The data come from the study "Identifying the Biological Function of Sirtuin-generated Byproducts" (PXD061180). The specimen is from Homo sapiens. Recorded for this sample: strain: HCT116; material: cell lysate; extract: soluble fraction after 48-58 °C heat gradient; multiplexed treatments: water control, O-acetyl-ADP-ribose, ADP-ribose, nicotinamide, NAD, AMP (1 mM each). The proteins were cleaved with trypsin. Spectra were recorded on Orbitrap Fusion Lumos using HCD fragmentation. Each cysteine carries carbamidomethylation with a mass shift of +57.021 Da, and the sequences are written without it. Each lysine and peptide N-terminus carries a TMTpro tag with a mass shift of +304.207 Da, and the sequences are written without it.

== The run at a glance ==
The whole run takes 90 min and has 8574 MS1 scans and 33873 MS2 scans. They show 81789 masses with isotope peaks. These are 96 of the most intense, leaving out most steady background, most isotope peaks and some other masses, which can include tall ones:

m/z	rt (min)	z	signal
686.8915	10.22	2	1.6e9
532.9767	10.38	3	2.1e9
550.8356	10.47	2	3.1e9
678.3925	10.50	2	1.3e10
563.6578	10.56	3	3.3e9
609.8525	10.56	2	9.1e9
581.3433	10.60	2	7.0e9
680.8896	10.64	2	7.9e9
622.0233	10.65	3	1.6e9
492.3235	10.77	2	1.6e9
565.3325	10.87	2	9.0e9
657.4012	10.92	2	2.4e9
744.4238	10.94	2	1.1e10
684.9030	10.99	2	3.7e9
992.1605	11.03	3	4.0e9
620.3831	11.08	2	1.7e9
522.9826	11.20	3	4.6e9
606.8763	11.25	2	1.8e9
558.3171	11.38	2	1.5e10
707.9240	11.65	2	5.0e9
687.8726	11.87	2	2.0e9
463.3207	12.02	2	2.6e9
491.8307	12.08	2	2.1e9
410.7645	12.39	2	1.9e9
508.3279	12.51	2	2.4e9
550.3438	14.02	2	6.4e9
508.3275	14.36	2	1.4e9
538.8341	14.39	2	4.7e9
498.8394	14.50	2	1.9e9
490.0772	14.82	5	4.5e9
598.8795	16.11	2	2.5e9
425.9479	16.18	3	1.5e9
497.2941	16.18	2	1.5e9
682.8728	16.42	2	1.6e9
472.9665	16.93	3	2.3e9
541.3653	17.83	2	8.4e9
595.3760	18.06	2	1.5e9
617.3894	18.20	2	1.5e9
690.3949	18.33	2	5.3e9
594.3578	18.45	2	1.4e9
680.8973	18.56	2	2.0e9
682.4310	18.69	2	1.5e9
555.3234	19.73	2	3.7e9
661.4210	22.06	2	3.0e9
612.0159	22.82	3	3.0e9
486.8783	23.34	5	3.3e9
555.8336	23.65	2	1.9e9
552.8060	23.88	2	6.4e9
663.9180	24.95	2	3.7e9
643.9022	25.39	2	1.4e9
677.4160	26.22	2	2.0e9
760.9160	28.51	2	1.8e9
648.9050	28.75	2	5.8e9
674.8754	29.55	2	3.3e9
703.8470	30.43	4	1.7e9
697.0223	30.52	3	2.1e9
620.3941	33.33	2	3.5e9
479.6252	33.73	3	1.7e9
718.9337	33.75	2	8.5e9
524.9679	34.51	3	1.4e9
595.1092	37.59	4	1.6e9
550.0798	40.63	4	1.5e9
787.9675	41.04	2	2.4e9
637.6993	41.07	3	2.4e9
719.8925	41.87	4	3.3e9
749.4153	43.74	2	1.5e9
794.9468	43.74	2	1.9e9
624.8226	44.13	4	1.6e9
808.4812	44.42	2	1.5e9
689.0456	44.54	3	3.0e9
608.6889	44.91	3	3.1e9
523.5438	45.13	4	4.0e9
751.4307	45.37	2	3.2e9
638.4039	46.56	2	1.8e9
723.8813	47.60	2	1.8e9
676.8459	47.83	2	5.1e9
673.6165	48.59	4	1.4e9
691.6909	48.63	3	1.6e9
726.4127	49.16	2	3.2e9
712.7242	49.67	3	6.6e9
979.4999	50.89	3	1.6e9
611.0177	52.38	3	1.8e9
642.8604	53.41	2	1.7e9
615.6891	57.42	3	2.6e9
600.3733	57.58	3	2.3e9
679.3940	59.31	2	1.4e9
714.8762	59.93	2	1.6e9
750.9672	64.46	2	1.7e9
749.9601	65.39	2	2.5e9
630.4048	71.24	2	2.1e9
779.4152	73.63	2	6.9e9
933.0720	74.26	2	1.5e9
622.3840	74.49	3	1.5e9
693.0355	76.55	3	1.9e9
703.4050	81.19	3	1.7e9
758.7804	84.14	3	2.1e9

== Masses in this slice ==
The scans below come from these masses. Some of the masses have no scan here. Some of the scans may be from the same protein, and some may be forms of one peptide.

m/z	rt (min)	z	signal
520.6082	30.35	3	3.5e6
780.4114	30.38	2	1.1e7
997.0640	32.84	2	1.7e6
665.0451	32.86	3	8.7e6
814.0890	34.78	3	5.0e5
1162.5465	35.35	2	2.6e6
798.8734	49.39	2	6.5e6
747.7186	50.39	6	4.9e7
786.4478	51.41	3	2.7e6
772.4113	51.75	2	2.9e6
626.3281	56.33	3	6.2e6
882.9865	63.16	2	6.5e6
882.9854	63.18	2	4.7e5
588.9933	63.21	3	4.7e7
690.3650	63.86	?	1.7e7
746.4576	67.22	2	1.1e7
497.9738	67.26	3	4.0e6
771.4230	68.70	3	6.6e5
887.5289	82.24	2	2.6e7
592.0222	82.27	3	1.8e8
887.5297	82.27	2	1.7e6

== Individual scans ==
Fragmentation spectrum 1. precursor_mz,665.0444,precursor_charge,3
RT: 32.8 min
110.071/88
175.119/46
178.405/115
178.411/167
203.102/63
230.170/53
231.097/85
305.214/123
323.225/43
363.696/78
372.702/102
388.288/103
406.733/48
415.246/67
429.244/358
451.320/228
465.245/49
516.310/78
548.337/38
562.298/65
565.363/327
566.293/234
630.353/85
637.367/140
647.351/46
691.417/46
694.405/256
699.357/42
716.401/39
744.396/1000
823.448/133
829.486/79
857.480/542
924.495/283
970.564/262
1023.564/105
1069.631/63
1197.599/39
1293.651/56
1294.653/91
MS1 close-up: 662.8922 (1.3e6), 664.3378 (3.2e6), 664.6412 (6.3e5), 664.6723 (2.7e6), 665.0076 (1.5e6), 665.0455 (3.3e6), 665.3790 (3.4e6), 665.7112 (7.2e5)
Putative IDs:
* PNGGNILVTEENK (prob. 99%)
Interpreted peaks:
110.071/88 none
175.119/46 none
178.405/115 none
178.411/167 none
203.102/63 TE-CO internal
230.170/53 none
231.097/85 TE internal
305.214/123 tag ion
323.225/43 none
363.696/78 none
372.702/102 none
388.288/103 none
406.733/48 none
415.246/67 none
429.244/358 none
451.320/228 y1
465.245/49 none
516.310/78 b2
548.337/38 y2-NH3
562.298/65 none
565.363/327 y2
566.293/234 none
630.353/85 b4
637.367/140 none
647.351/46 none
691.417/46 none
694.405/256 y3
699.357/42 none
716.401/39 a5
744.396/1000 b5
823.448/133 y4
829.486/79 a6
857.480/542 b6
924.495/283 y5
970.564/262 b7
1023.564/105 y6
1069.631/63 b8
1197.599/39 none
1293.651/56 none
1294.653/91 none

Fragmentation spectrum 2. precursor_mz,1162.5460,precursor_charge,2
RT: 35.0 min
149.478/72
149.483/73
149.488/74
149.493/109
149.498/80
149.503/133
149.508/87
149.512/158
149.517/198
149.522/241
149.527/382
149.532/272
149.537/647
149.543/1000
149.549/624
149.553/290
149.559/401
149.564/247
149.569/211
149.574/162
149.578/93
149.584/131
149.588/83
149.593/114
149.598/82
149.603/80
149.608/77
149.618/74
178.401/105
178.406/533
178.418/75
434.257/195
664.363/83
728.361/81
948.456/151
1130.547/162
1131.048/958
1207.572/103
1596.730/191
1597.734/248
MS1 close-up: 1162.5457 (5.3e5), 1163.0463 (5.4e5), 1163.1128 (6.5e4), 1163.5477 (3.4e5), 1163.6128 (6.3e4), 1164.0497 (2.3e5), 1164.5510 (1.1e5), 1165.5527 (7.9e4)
Putative IDs:
* EM(+15.99)FPYEASTPTGISASCR (prob. 60%)
Interpreted peaks:
149.478/72 none
149.483/73 none
149.488/74 none
149.493/109 none
149.498/80 none
149.503/133 none
149.508/87 none
149.512/158 none
149.517/198 none
149.522/241 none
149.527/382 none
149.532/272 none
149.537/647 none
149.543/1000 none
149.549/624 none
149.553/290 none
149.559/401 none
149.564/247 none
149.569/211 none
149.574/162 none
149.578/93 none
149.584/131 none
149.588/83 none
149.593/114 none
149.598/82 none
149.603/80 none
149.608/77 none
149.618/74 none
178.401/105 none
178.406/533 none
178.418/75 none
434.257/195 b1
664.363/83 b3-CH4SO
728.361/81 b3
948.456/151 y9
1130.547/162 precursor-CH4SO^2+
1131.048/958 none
1207.572/103 y12
1596.730/191 y15
1597.734/248 y15 isotope

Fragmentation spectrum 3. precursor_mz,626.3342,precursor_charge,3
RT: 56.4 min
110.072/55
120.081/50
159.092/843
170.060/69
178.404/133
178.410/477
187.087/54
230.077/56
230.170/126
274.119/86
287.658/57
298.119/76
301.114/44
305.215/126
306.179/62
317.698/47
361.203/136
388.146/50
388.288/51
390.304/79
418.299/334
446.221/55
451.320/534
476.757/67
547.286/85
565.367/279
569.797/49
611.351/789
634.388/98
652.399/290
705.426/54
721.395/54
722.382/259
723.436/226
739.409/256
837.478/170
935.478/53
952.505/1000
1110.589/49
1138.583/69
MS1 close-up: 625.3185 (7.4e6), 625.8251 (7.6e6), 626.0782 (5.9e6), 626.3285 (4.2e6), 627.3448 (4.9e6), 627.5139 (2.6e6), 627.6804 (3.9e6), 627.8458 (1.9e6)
Putative IDs:
* LFSANDWQCK (prob. 99%)
Interpreted peaks:
110.072/55 none
120.081/50 Imm-F
159.092/843 Imm-W
170.060/69 none
178.404/133 none
178.410/477 none
187.087/54 none
230.077/56 ND internal
230.170/126 none
274.119/86 none
287.658/57 none
298.119/76 none
301.114/44 AND internal
305.215/126 tag ion
306.179/62 y2^2+
317.698/47 none
361.203/136 none
388.146/50 SAND internal
388.288/51 none
390.304/79 a1
418.299/334 b1
446.221/55 none
451.320/534 y1
476.757/67 none
547.286/85 none
565.367/279 b2
569.797/49 none
611.351/789 y2
634.388/98 b3-H2O
652.399/290 b3
705.426/54 b4-H2O
721.395/54 y3-H2O
722.382/259 y3-NH3
723.436/226 b4
739.409/256 y3
837.478/170 b5
935.478/53 b6-NH3
952.505/1000 b6
1110.589/49 a7
1138.583/69 b7

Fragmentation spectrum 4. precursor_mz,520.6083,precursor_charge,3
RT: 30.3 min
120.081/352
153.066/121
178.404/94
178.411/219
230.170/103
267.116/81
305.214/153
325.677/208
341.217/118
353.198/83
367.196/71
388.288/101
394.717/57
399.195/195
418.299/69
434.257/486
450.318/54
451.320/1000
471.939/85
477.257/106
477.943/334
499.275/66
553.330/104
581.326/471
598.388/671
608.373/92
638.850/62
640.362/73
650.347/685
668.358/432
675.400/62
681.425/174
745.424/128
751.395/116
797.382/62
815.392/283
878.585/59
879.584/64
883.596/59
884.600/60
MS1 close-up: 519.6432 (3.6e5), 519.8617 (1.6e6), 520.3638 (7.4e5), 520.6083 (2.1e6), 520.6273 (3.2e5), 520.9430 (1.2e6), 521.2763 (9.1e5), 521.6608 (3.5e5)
Putative IDs:
* EFSM(+15.99)M(+15.99)FK (prob. 99%)
Interpreted peaks:
120.081/352 Imm-F
153.066/121 none
178.404/94 none
178.411/219 none
230.170/103 none
267.116/81 none
305.214/153 tag ion
325.677/208 none
341.217/118 none
353.198/83 none
367.196/71 none
388.288/101 none
394.717/57 none
399.195/195 none
418.299/69 none
434.257/486 b1
450.318/54 none
451.320/1000 y1
471.939/85 none
477.257/106 none
477.943/334 none
499.275/66 precursor-CH4SO^3+
553.330/104 a2
581.326/471 b2
598.388/671 y2
608.373/92 none
638.850/62 none
640.362/73 a3
650.347/685 b3-H2O
668.358/432 b3
675.400/62 none
681.425/174 y3-CH4SO
745.424/128 y3
751.395/116 b4-CH4SO
797.382/62 b4-H2O
815.392/283 b4
878.585/59 none
879.584/64 none
883.596/59 none
884.600/60 none

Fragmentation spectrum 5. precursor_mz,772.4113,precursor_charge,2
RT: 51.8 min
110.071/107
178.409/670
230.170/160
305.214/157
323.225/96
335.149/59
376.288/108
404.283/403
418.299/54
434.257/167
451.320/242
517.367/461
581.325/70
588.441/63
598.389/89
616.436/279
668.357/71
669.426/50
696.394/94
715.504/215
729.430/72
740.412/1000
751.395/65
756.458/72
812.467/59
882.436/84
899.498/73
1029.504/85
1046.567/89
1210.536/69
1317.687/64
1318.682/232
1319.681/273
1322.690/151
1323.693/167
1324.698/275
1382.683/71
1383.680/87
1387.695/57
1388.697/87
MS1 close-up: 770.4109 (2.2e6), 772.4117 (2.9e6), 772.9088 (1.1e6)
Against scan 4, this peptide measures about 16.00 Da lighter. Shared peaks include scan 4's b1, b2, b3, y1 and y2. Shifted by that mass: that scan's y3 to 729.430.
Putative IDs:
* EFSM(+15.99)MFK (prob. 85%)
Interpreted peaks:
110.071/107 none
178.409/670 none
230.170/160 none
305.214/157 tag ion
323.225/96 none
335.149/59 none
376.288/108 none
404.283/403 none
418.299/54 none
434.257/167 b1
451.320/242 y1
517.367/461 none
581.325/70 b2
588.441/63 none
598.389/89 y2
616.436/279 none
668.357/71 b3
669.426/50 none
696.394/94 none
715.504/215 none
729.430/72 y3
740.412/1000 precursor-CH4SO^2+
751.395/65 b4-CH4SO
756.458/72 none
812.467/59 y4-CH4SO
882.436/84 b5-CH4SO
899.498/73 y5-CH4SO
1029.504/85 b6-CH4SO
1046.567/89 y6-CH4SO
1210.536/69 none
1317.687/64 none
1318.682/232 none
1319.681/273 none
1322.690/151 none
1323.693/167 none
1324.698/275 none
1382.683/71 none
1383.680/87 none
1387.695/57 none
1388.697/87 none

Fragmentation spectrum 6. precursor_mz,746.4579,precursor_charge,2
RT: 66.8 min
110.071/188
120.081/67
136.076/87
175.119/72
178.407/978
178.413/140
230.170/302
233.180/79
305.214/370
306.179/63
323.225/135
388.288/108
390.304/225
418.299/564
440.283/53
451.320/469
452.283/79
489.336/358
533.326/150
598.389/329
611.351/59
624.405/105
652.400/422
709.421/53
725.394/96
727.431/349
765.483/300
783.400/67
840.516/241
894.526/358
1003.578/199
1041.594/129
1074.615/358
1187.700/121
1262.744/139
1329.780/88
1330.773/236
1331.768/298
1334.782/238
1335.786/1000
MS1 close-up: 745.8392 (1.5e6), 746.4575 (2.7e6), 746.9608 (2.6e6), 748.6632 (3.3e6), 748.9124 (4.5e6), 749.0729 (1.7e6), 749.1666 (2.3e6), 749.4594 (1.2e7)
Putative IDs:
* IAYIEFK (prob. 99%)
Interpreted peaks:
110.071/188 none
120.081/67 Imm-F
136.076/87 Imm-Y
175.119/72 none
178.407/978 none
178.413/140 none
230.170/302 none
233.180/79 none
305.214/370 tag ion
306.179/63 none
323.225/135 none
388.288/108 none
390.304/225 a1
418.299/564 b1
440.283/53 none
451.320/469 y1
452.283/79 none
489.336/358 b2
533.326/150 none
598.389/329 y2
611.351/59 none
624.405/105 a3
652.400/422 b3
709.421/53 y3-H2O
725.394/96 none
727.431/349 y3
765.483/300 b4
783.400/67 none
840.516/241 y4
894.526/358 b5
1003.578/199 y5
1041.594/129 b6
1074.615/358 y6
1187.700/121 none
1262.744/139 none
1329.780/88 none
1330.773/236 none
1331.768/298 none
1334.782/238 none
1335.786/1000 none

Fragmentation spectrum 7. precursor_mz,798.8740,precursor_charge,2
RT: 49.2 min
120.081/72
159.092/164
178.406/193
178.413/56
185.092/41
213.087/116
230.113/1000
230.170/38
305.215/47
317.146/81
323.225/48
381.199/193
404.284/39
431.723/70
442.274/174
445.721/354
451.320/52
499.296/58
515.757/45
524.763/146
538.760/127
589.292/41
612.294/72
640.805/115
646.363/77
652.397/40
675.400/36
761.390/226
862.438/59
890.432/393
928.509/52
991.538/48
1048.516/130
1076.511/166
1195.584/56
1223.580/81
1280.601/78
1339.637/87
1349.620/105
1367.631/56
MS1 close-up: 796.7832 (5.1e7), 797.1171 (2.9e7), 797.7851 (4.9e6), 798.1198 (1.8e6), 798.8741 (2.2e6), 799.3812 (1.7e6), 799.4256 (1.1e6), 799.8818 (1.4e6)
Putative IDs:
* HGFDEWFGSPN (prob. 99%)
Interpreted peaks:
120.081/72 Imm-F
159.092/164 Imm-W
178.406/193 none
178.413/56 none
185.092/41 SP internal
213.087/116 y2-NH3
230.113/1000 y2
230.170/38 none
305.215/47 tag ion
317.146/81 y3
323.225/48 none
381.199/193 none
404.284/39 none
431.723/70 none
442.274/174 b1
445.721/354 b5^2+
451.320/52 none
499.296/58 b2
515.757/45 none
524.763/146 none
538.760/127 b6^2+
589.292/41 none
612.294/72 b7^2+
640.805/115 b8^2+
646.363/77 b3
652.397/40 none
675.400/36 none
761.390/226 b4
862.438/59 a5
890.432/393 b5
928.509/52 none
991.538/48 none
1048.516/130 a6
1076.511/166 b6
1195.584/56 a7
1223.580/81 b7
1280.601/78 b8
1339.637/87 a9
1349.620/105 b9-H2O
1367.631/56 b9

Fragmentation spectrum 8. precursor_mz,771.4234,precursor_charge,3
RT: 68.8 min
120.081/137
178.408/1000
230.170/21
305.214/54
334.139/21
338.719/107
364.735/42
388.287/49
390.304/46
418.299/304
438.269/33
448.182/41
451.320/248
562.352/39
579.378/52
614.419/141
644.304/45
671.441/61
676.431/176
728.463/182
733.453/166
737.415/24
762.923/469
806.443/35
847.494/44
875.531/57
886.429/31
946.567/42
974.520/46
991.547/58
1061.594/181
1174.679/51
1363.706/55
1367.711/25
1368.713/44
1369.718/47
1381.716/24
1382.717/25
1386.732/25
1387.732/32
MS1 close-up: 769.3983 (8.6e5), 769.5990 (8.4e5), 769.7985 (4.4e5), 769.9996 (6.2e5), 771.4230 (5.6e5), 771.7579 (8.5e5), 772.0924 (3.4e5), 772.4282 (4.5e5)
Putative IDs:
* LPVGGFADLM(+15.99)GSNGPQK (prob. 99%)
Interpreted peaks:
120.081/137 Imm-F
178.408/1000 none
230.170/21 none
305.214/54 tag ion
334.139/21 FAD internal
338.719/107 y3^2+
364.735/42 none
388.287/49 none
390.304/46 a1
418.299/304 b1
438.269/33 none
448.182/41 none
451.320/248 y1
562.352/39 y2-NH3
579.378/52 y2
614.419/141 b3
644.304/45 none
671.441/61 b4
676.431/176 y3
728.463/182 b5
733.453/166 y4
737.415/24 none
762.923/469 none
806.443/35 none
847.494/44 y5
875.531/57 b6
886.429/31 none
946.567/42 b7
974.520/46 y7-NH3
991.547/58 y7
1061.594/181 b8
1174.679/51 b9
1363.706/55 none
1367.711/25 none
1368.713/44 none
1369.718/47 none
1381.716/24 none
1382.717/25 none
1386.732/25 none
1387.732/32 none

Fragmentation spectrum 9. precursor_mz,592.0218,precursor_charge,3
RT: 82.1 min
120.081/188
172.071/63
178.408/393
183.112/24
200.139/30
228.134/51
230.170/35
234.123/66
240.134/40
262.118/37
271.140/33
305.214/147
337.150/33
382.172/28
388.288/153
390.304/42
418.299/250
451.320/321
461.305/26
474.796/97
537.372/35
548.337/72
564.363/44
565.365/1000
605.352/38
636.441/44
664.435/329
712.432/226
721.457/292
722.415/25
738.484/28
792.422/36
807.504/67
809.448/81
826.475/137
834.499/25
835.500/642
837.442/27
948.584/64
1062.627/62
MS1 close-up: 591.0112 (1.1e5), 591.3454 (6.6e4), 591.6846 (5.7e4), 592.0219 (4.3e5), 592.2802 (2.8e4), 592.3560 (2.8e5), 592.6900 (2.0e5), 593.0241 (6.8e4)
Putative IDs:
* LFVGNLNFNK (prob. 99%)
Interpreted peaks:
120.081/188 Imm-F
172.071/63 GN internal
178.408/393 none
183.112/24 none
200.139/30 NL-CO internal
228.134/51 NL internal
230.170/35 none
234.123/66 NF-CO internal
240.134/40 none
262.118/37 NF internal
271.140/33 VGN internal
305.214/147 tag ion
337.150/33 none
382.172/28 none
388.288/153 none
390.304/42 a1
418.299/250 b1
451.320/321 y1
461.305/26 none
474.796/97 none
537.372/35 a2
548.337/72 y2-NH3
564.363/44 none
565.365/1000 b2
605.352/38 y8^2+
636.441/44 a3
664.435/329 b3
712.432/226 y3
721.457/292 b4
722.415/25 none
738.484/28 none
792.422/36 none
807.504/67 a5
809.448/81 y4-NH3
826.475/137 y4
834.499/25 none
835.500/642 b5
837.442/27 none
948.584/64 b6
1062.627/62 b7

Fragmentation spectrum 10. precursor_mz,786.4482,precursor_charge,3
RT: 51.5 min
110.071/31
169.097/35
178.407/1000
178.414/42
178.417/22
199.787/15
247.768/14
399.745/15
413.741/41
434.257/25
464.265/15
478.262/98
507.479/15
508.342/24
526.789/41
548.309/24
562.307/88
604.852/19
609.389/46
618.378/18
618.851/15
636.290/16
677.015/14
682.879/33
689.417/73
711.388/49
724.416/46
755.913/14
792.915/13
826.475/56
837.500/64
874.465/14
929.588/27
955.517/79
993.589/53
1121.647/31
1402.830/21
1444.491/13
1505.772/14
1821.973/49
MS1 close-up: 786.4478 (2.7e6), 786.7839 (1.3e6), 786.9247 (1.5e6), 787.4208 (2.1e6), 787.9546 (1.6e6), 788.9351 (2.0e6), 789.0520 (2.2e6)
Putative IDs:
* ELAAHEPAIQGVLDTGK (prob. 99%)
Interpreted peaks:
110.071/31 Imm-H
169.097/35 PA internal
178.407/1000 none
178.414/42 none
178.417/22 none
199.787/15 none
247.768/14 none
399.745/15 none
413.741/41 b5^2+
434.257/25 b1
464.265/15 none
478.262/98 b6^2+
507.479/15 none
508.342/24 y2
526.789/41 b7^2+
548.309/24 none
562.307/88 b8^2+
604.852/19 none
609.389/46 y3
618.378/18 b3
618.851/15 b9^2+
636.290/16 none
677.015/14 none
682.879/33 b10^2+
689.417/73 b4
711.388/49 b11^2+
724.416/46 y4
755.913/14 none
792.915/13 none
826.475/56 b5
837.500/64 y5
874.465/14 none
929.588/27 none
955.517/79 b6
993.589/53 y7
1121.647/31 y8
1402.830/21 y11
1444.491/13 none
1505.772/14 none
1821.973/49 none

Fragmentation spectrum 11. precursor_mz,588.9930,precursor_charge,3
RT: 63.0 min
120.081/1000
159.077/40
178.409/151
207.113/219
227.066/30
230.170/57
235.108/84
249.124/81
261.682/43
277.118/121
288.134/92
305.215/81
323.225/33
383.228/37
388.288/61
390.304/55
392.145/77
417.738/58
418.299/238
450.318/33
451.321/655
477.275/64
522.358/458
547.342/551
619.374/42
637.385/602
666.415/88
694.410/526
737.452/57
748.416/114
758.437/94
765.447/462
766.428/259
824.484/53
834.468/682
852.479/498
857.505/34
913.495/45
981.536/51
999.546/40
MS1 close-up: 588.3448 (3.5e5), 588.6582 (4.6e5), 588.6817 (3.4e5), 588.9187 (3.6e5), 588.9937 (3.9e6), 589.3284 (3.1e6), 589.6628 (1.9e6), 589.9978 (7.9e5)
Putative IDs:
* IEFASFEDAK (prob. 99%)
Interpreted peaks:
120.081/1000 Imm-F
159.077/40 AS internal
178.409/151 none
207.113/219 SF-CO internal
227.066/30 none
230.170/57 none
235.108/84 SF internal
249.124/81 EF-CO internal
261.682/43 y2^2+
277.118/121 EF internal
288.134/92 none
305.215/81 tag ion
323.225/33 none
383.228/37 none
388.288/61 none
390.304/55 a1
392.145/77 FED internal
417.738/58 none
418.299/238 b1
450.318/33 none
451.321/655 y1
477.275/64 none
522.358/458 y2
547.342/551 b2
619.374/42 y3-H2O
637.385/602 y3
666.415/88 a3
694.410/526 b3
737.452/57 a4
748.416/114 y4-H2O
758.437/94 none
765.447/462 b4
766.428/259 y4
824.484/53 a5
834.468/682 b5-H2O
852.479/498 b5
857.505/34 none
913.495/45 y5
981.536/51 b6-H2O
999.546/40 b6

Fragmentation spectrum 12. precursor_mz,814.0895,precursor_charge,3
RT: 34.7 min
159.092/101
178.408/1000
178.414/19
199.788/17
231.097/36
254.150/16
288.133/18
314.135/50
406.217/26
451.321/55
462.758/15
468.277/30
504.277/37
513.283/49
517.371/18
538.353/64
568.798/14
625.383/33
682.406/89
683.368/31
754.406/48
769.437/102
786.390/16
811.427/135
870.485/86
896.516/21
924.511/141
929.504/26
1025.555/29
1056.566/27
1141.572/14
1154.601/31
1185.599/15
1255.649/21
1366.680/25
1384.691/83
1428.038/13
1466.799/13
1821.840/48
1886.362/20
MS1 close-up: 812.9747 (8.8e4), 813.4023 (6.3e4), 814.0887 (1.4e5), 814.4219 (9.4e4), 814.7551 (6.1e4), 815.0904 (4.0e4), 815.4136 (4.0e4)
Putative IDs:
* YSQAGITETEWTSGSSK (prob. 99%)
Interpreted peaks:
159.092/101 Imm-W
178.408/1000 none
178.414/19 none
199.788/17 none
231.097/36 TE internal
254.150/16 none
288.133/18 WT internal
314.135/50 none
406.217/26 none
451.321/55 y1
462.758/15 none
468.277/30 b1
504.277/37 none
513.283/49 none
517.371/18 none
538.353/64 y2
568.798/14 none
625.383/33 y3
682.406/89 y4
683.368/31 b3
754.406/48 b4
769.437/102 y5
786.390/16 none
811.427/135 b5
870.485/86 y6
896.516/21 a6
924.511/141 b6
929.504/26 none
1025.555/29 b7
1056.566/27 y7
1141.572/14 none
1154.601/31 b8
1185.599/15 y8
1255.649/21 b9
1366.680/25 b10-H2O
1384.691/83 b10
1428.038/13 none
1466.799/13 none
1821.840/48 none
1886.362/20 none

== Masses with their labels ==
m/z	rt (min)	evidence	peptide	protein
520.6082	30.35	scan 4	EFSM(+15.99)M(+15.99)FK	SPTAN1
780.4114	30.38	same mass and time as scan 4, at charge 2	EFSM(+15.99)M(+15.99)FK	SPTAN1
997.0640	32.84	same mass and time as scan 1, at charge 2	PNGGNILVTEENK	ITCH
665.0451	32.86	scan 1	PNGGNILVTEENK	ITCH
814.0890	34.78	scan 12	YSQAGITETEWTSGSSK	TMPO
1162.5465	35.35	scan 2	EM(+15.99)FPYEASTPTGISASCR (uncertain)	TMPO, if the peptide is right
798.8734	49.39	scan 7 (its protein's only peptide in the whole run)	HGFDEWFGSPN	GALNS (rests on one peptide)
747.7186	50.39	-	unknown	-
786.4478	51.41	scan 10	ELAAHEPAIQGVLDTGK	SPTAN1
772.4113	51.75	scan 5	EFSM(+15.99)MFK	SPTAN1
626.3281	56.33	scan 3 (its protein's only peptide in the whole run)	LFSANDWQCK	ZRANB2 (rests on one peptide)
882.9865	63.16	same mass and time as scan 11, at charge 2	IEFASFEDAK	NCL
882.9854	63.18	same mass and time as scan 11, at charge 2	IEFASFEDAK	NCL
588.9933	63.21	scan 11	IEFASFEDAK	NCL
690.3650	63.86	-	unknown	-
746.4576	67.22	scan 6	IAYIEFK	NCL
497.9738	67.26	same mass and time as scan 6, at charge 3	IAYIEFK	NCL
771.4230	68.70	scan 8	LPVGGFADLM(+15.99)GSNGPQK	ITCH
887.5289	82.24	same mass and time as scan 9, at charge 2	LFVGNLNFNK	NCL
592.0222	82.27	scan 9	LFVGNLNFNK	NCL
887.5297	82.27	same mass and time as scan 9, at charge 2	LFVGNLNFNK	NCL

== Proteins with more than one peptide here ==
- Scans 1 and 8: 2 peptides of E3 ubiquitin-protein ligase Itchy homolog (ITCH, Q96J02). These scans cover residues 722-734 and 837-853 of its 903 residues.
- Scans 4, 5 and 10: 2 peptides of Spectrin alpha chain, non-erythrocytic 1 (SPTAN1, Q13813). These scans cover residues 1812-1828 and 2327-2333 of its 2472 residues.
- Scans 6, 9 and 11: 3 peptides of Nucleolin (NCL, P19338). These scans cover residues 309-318, 431-437 and 528-537 of its 710 residues.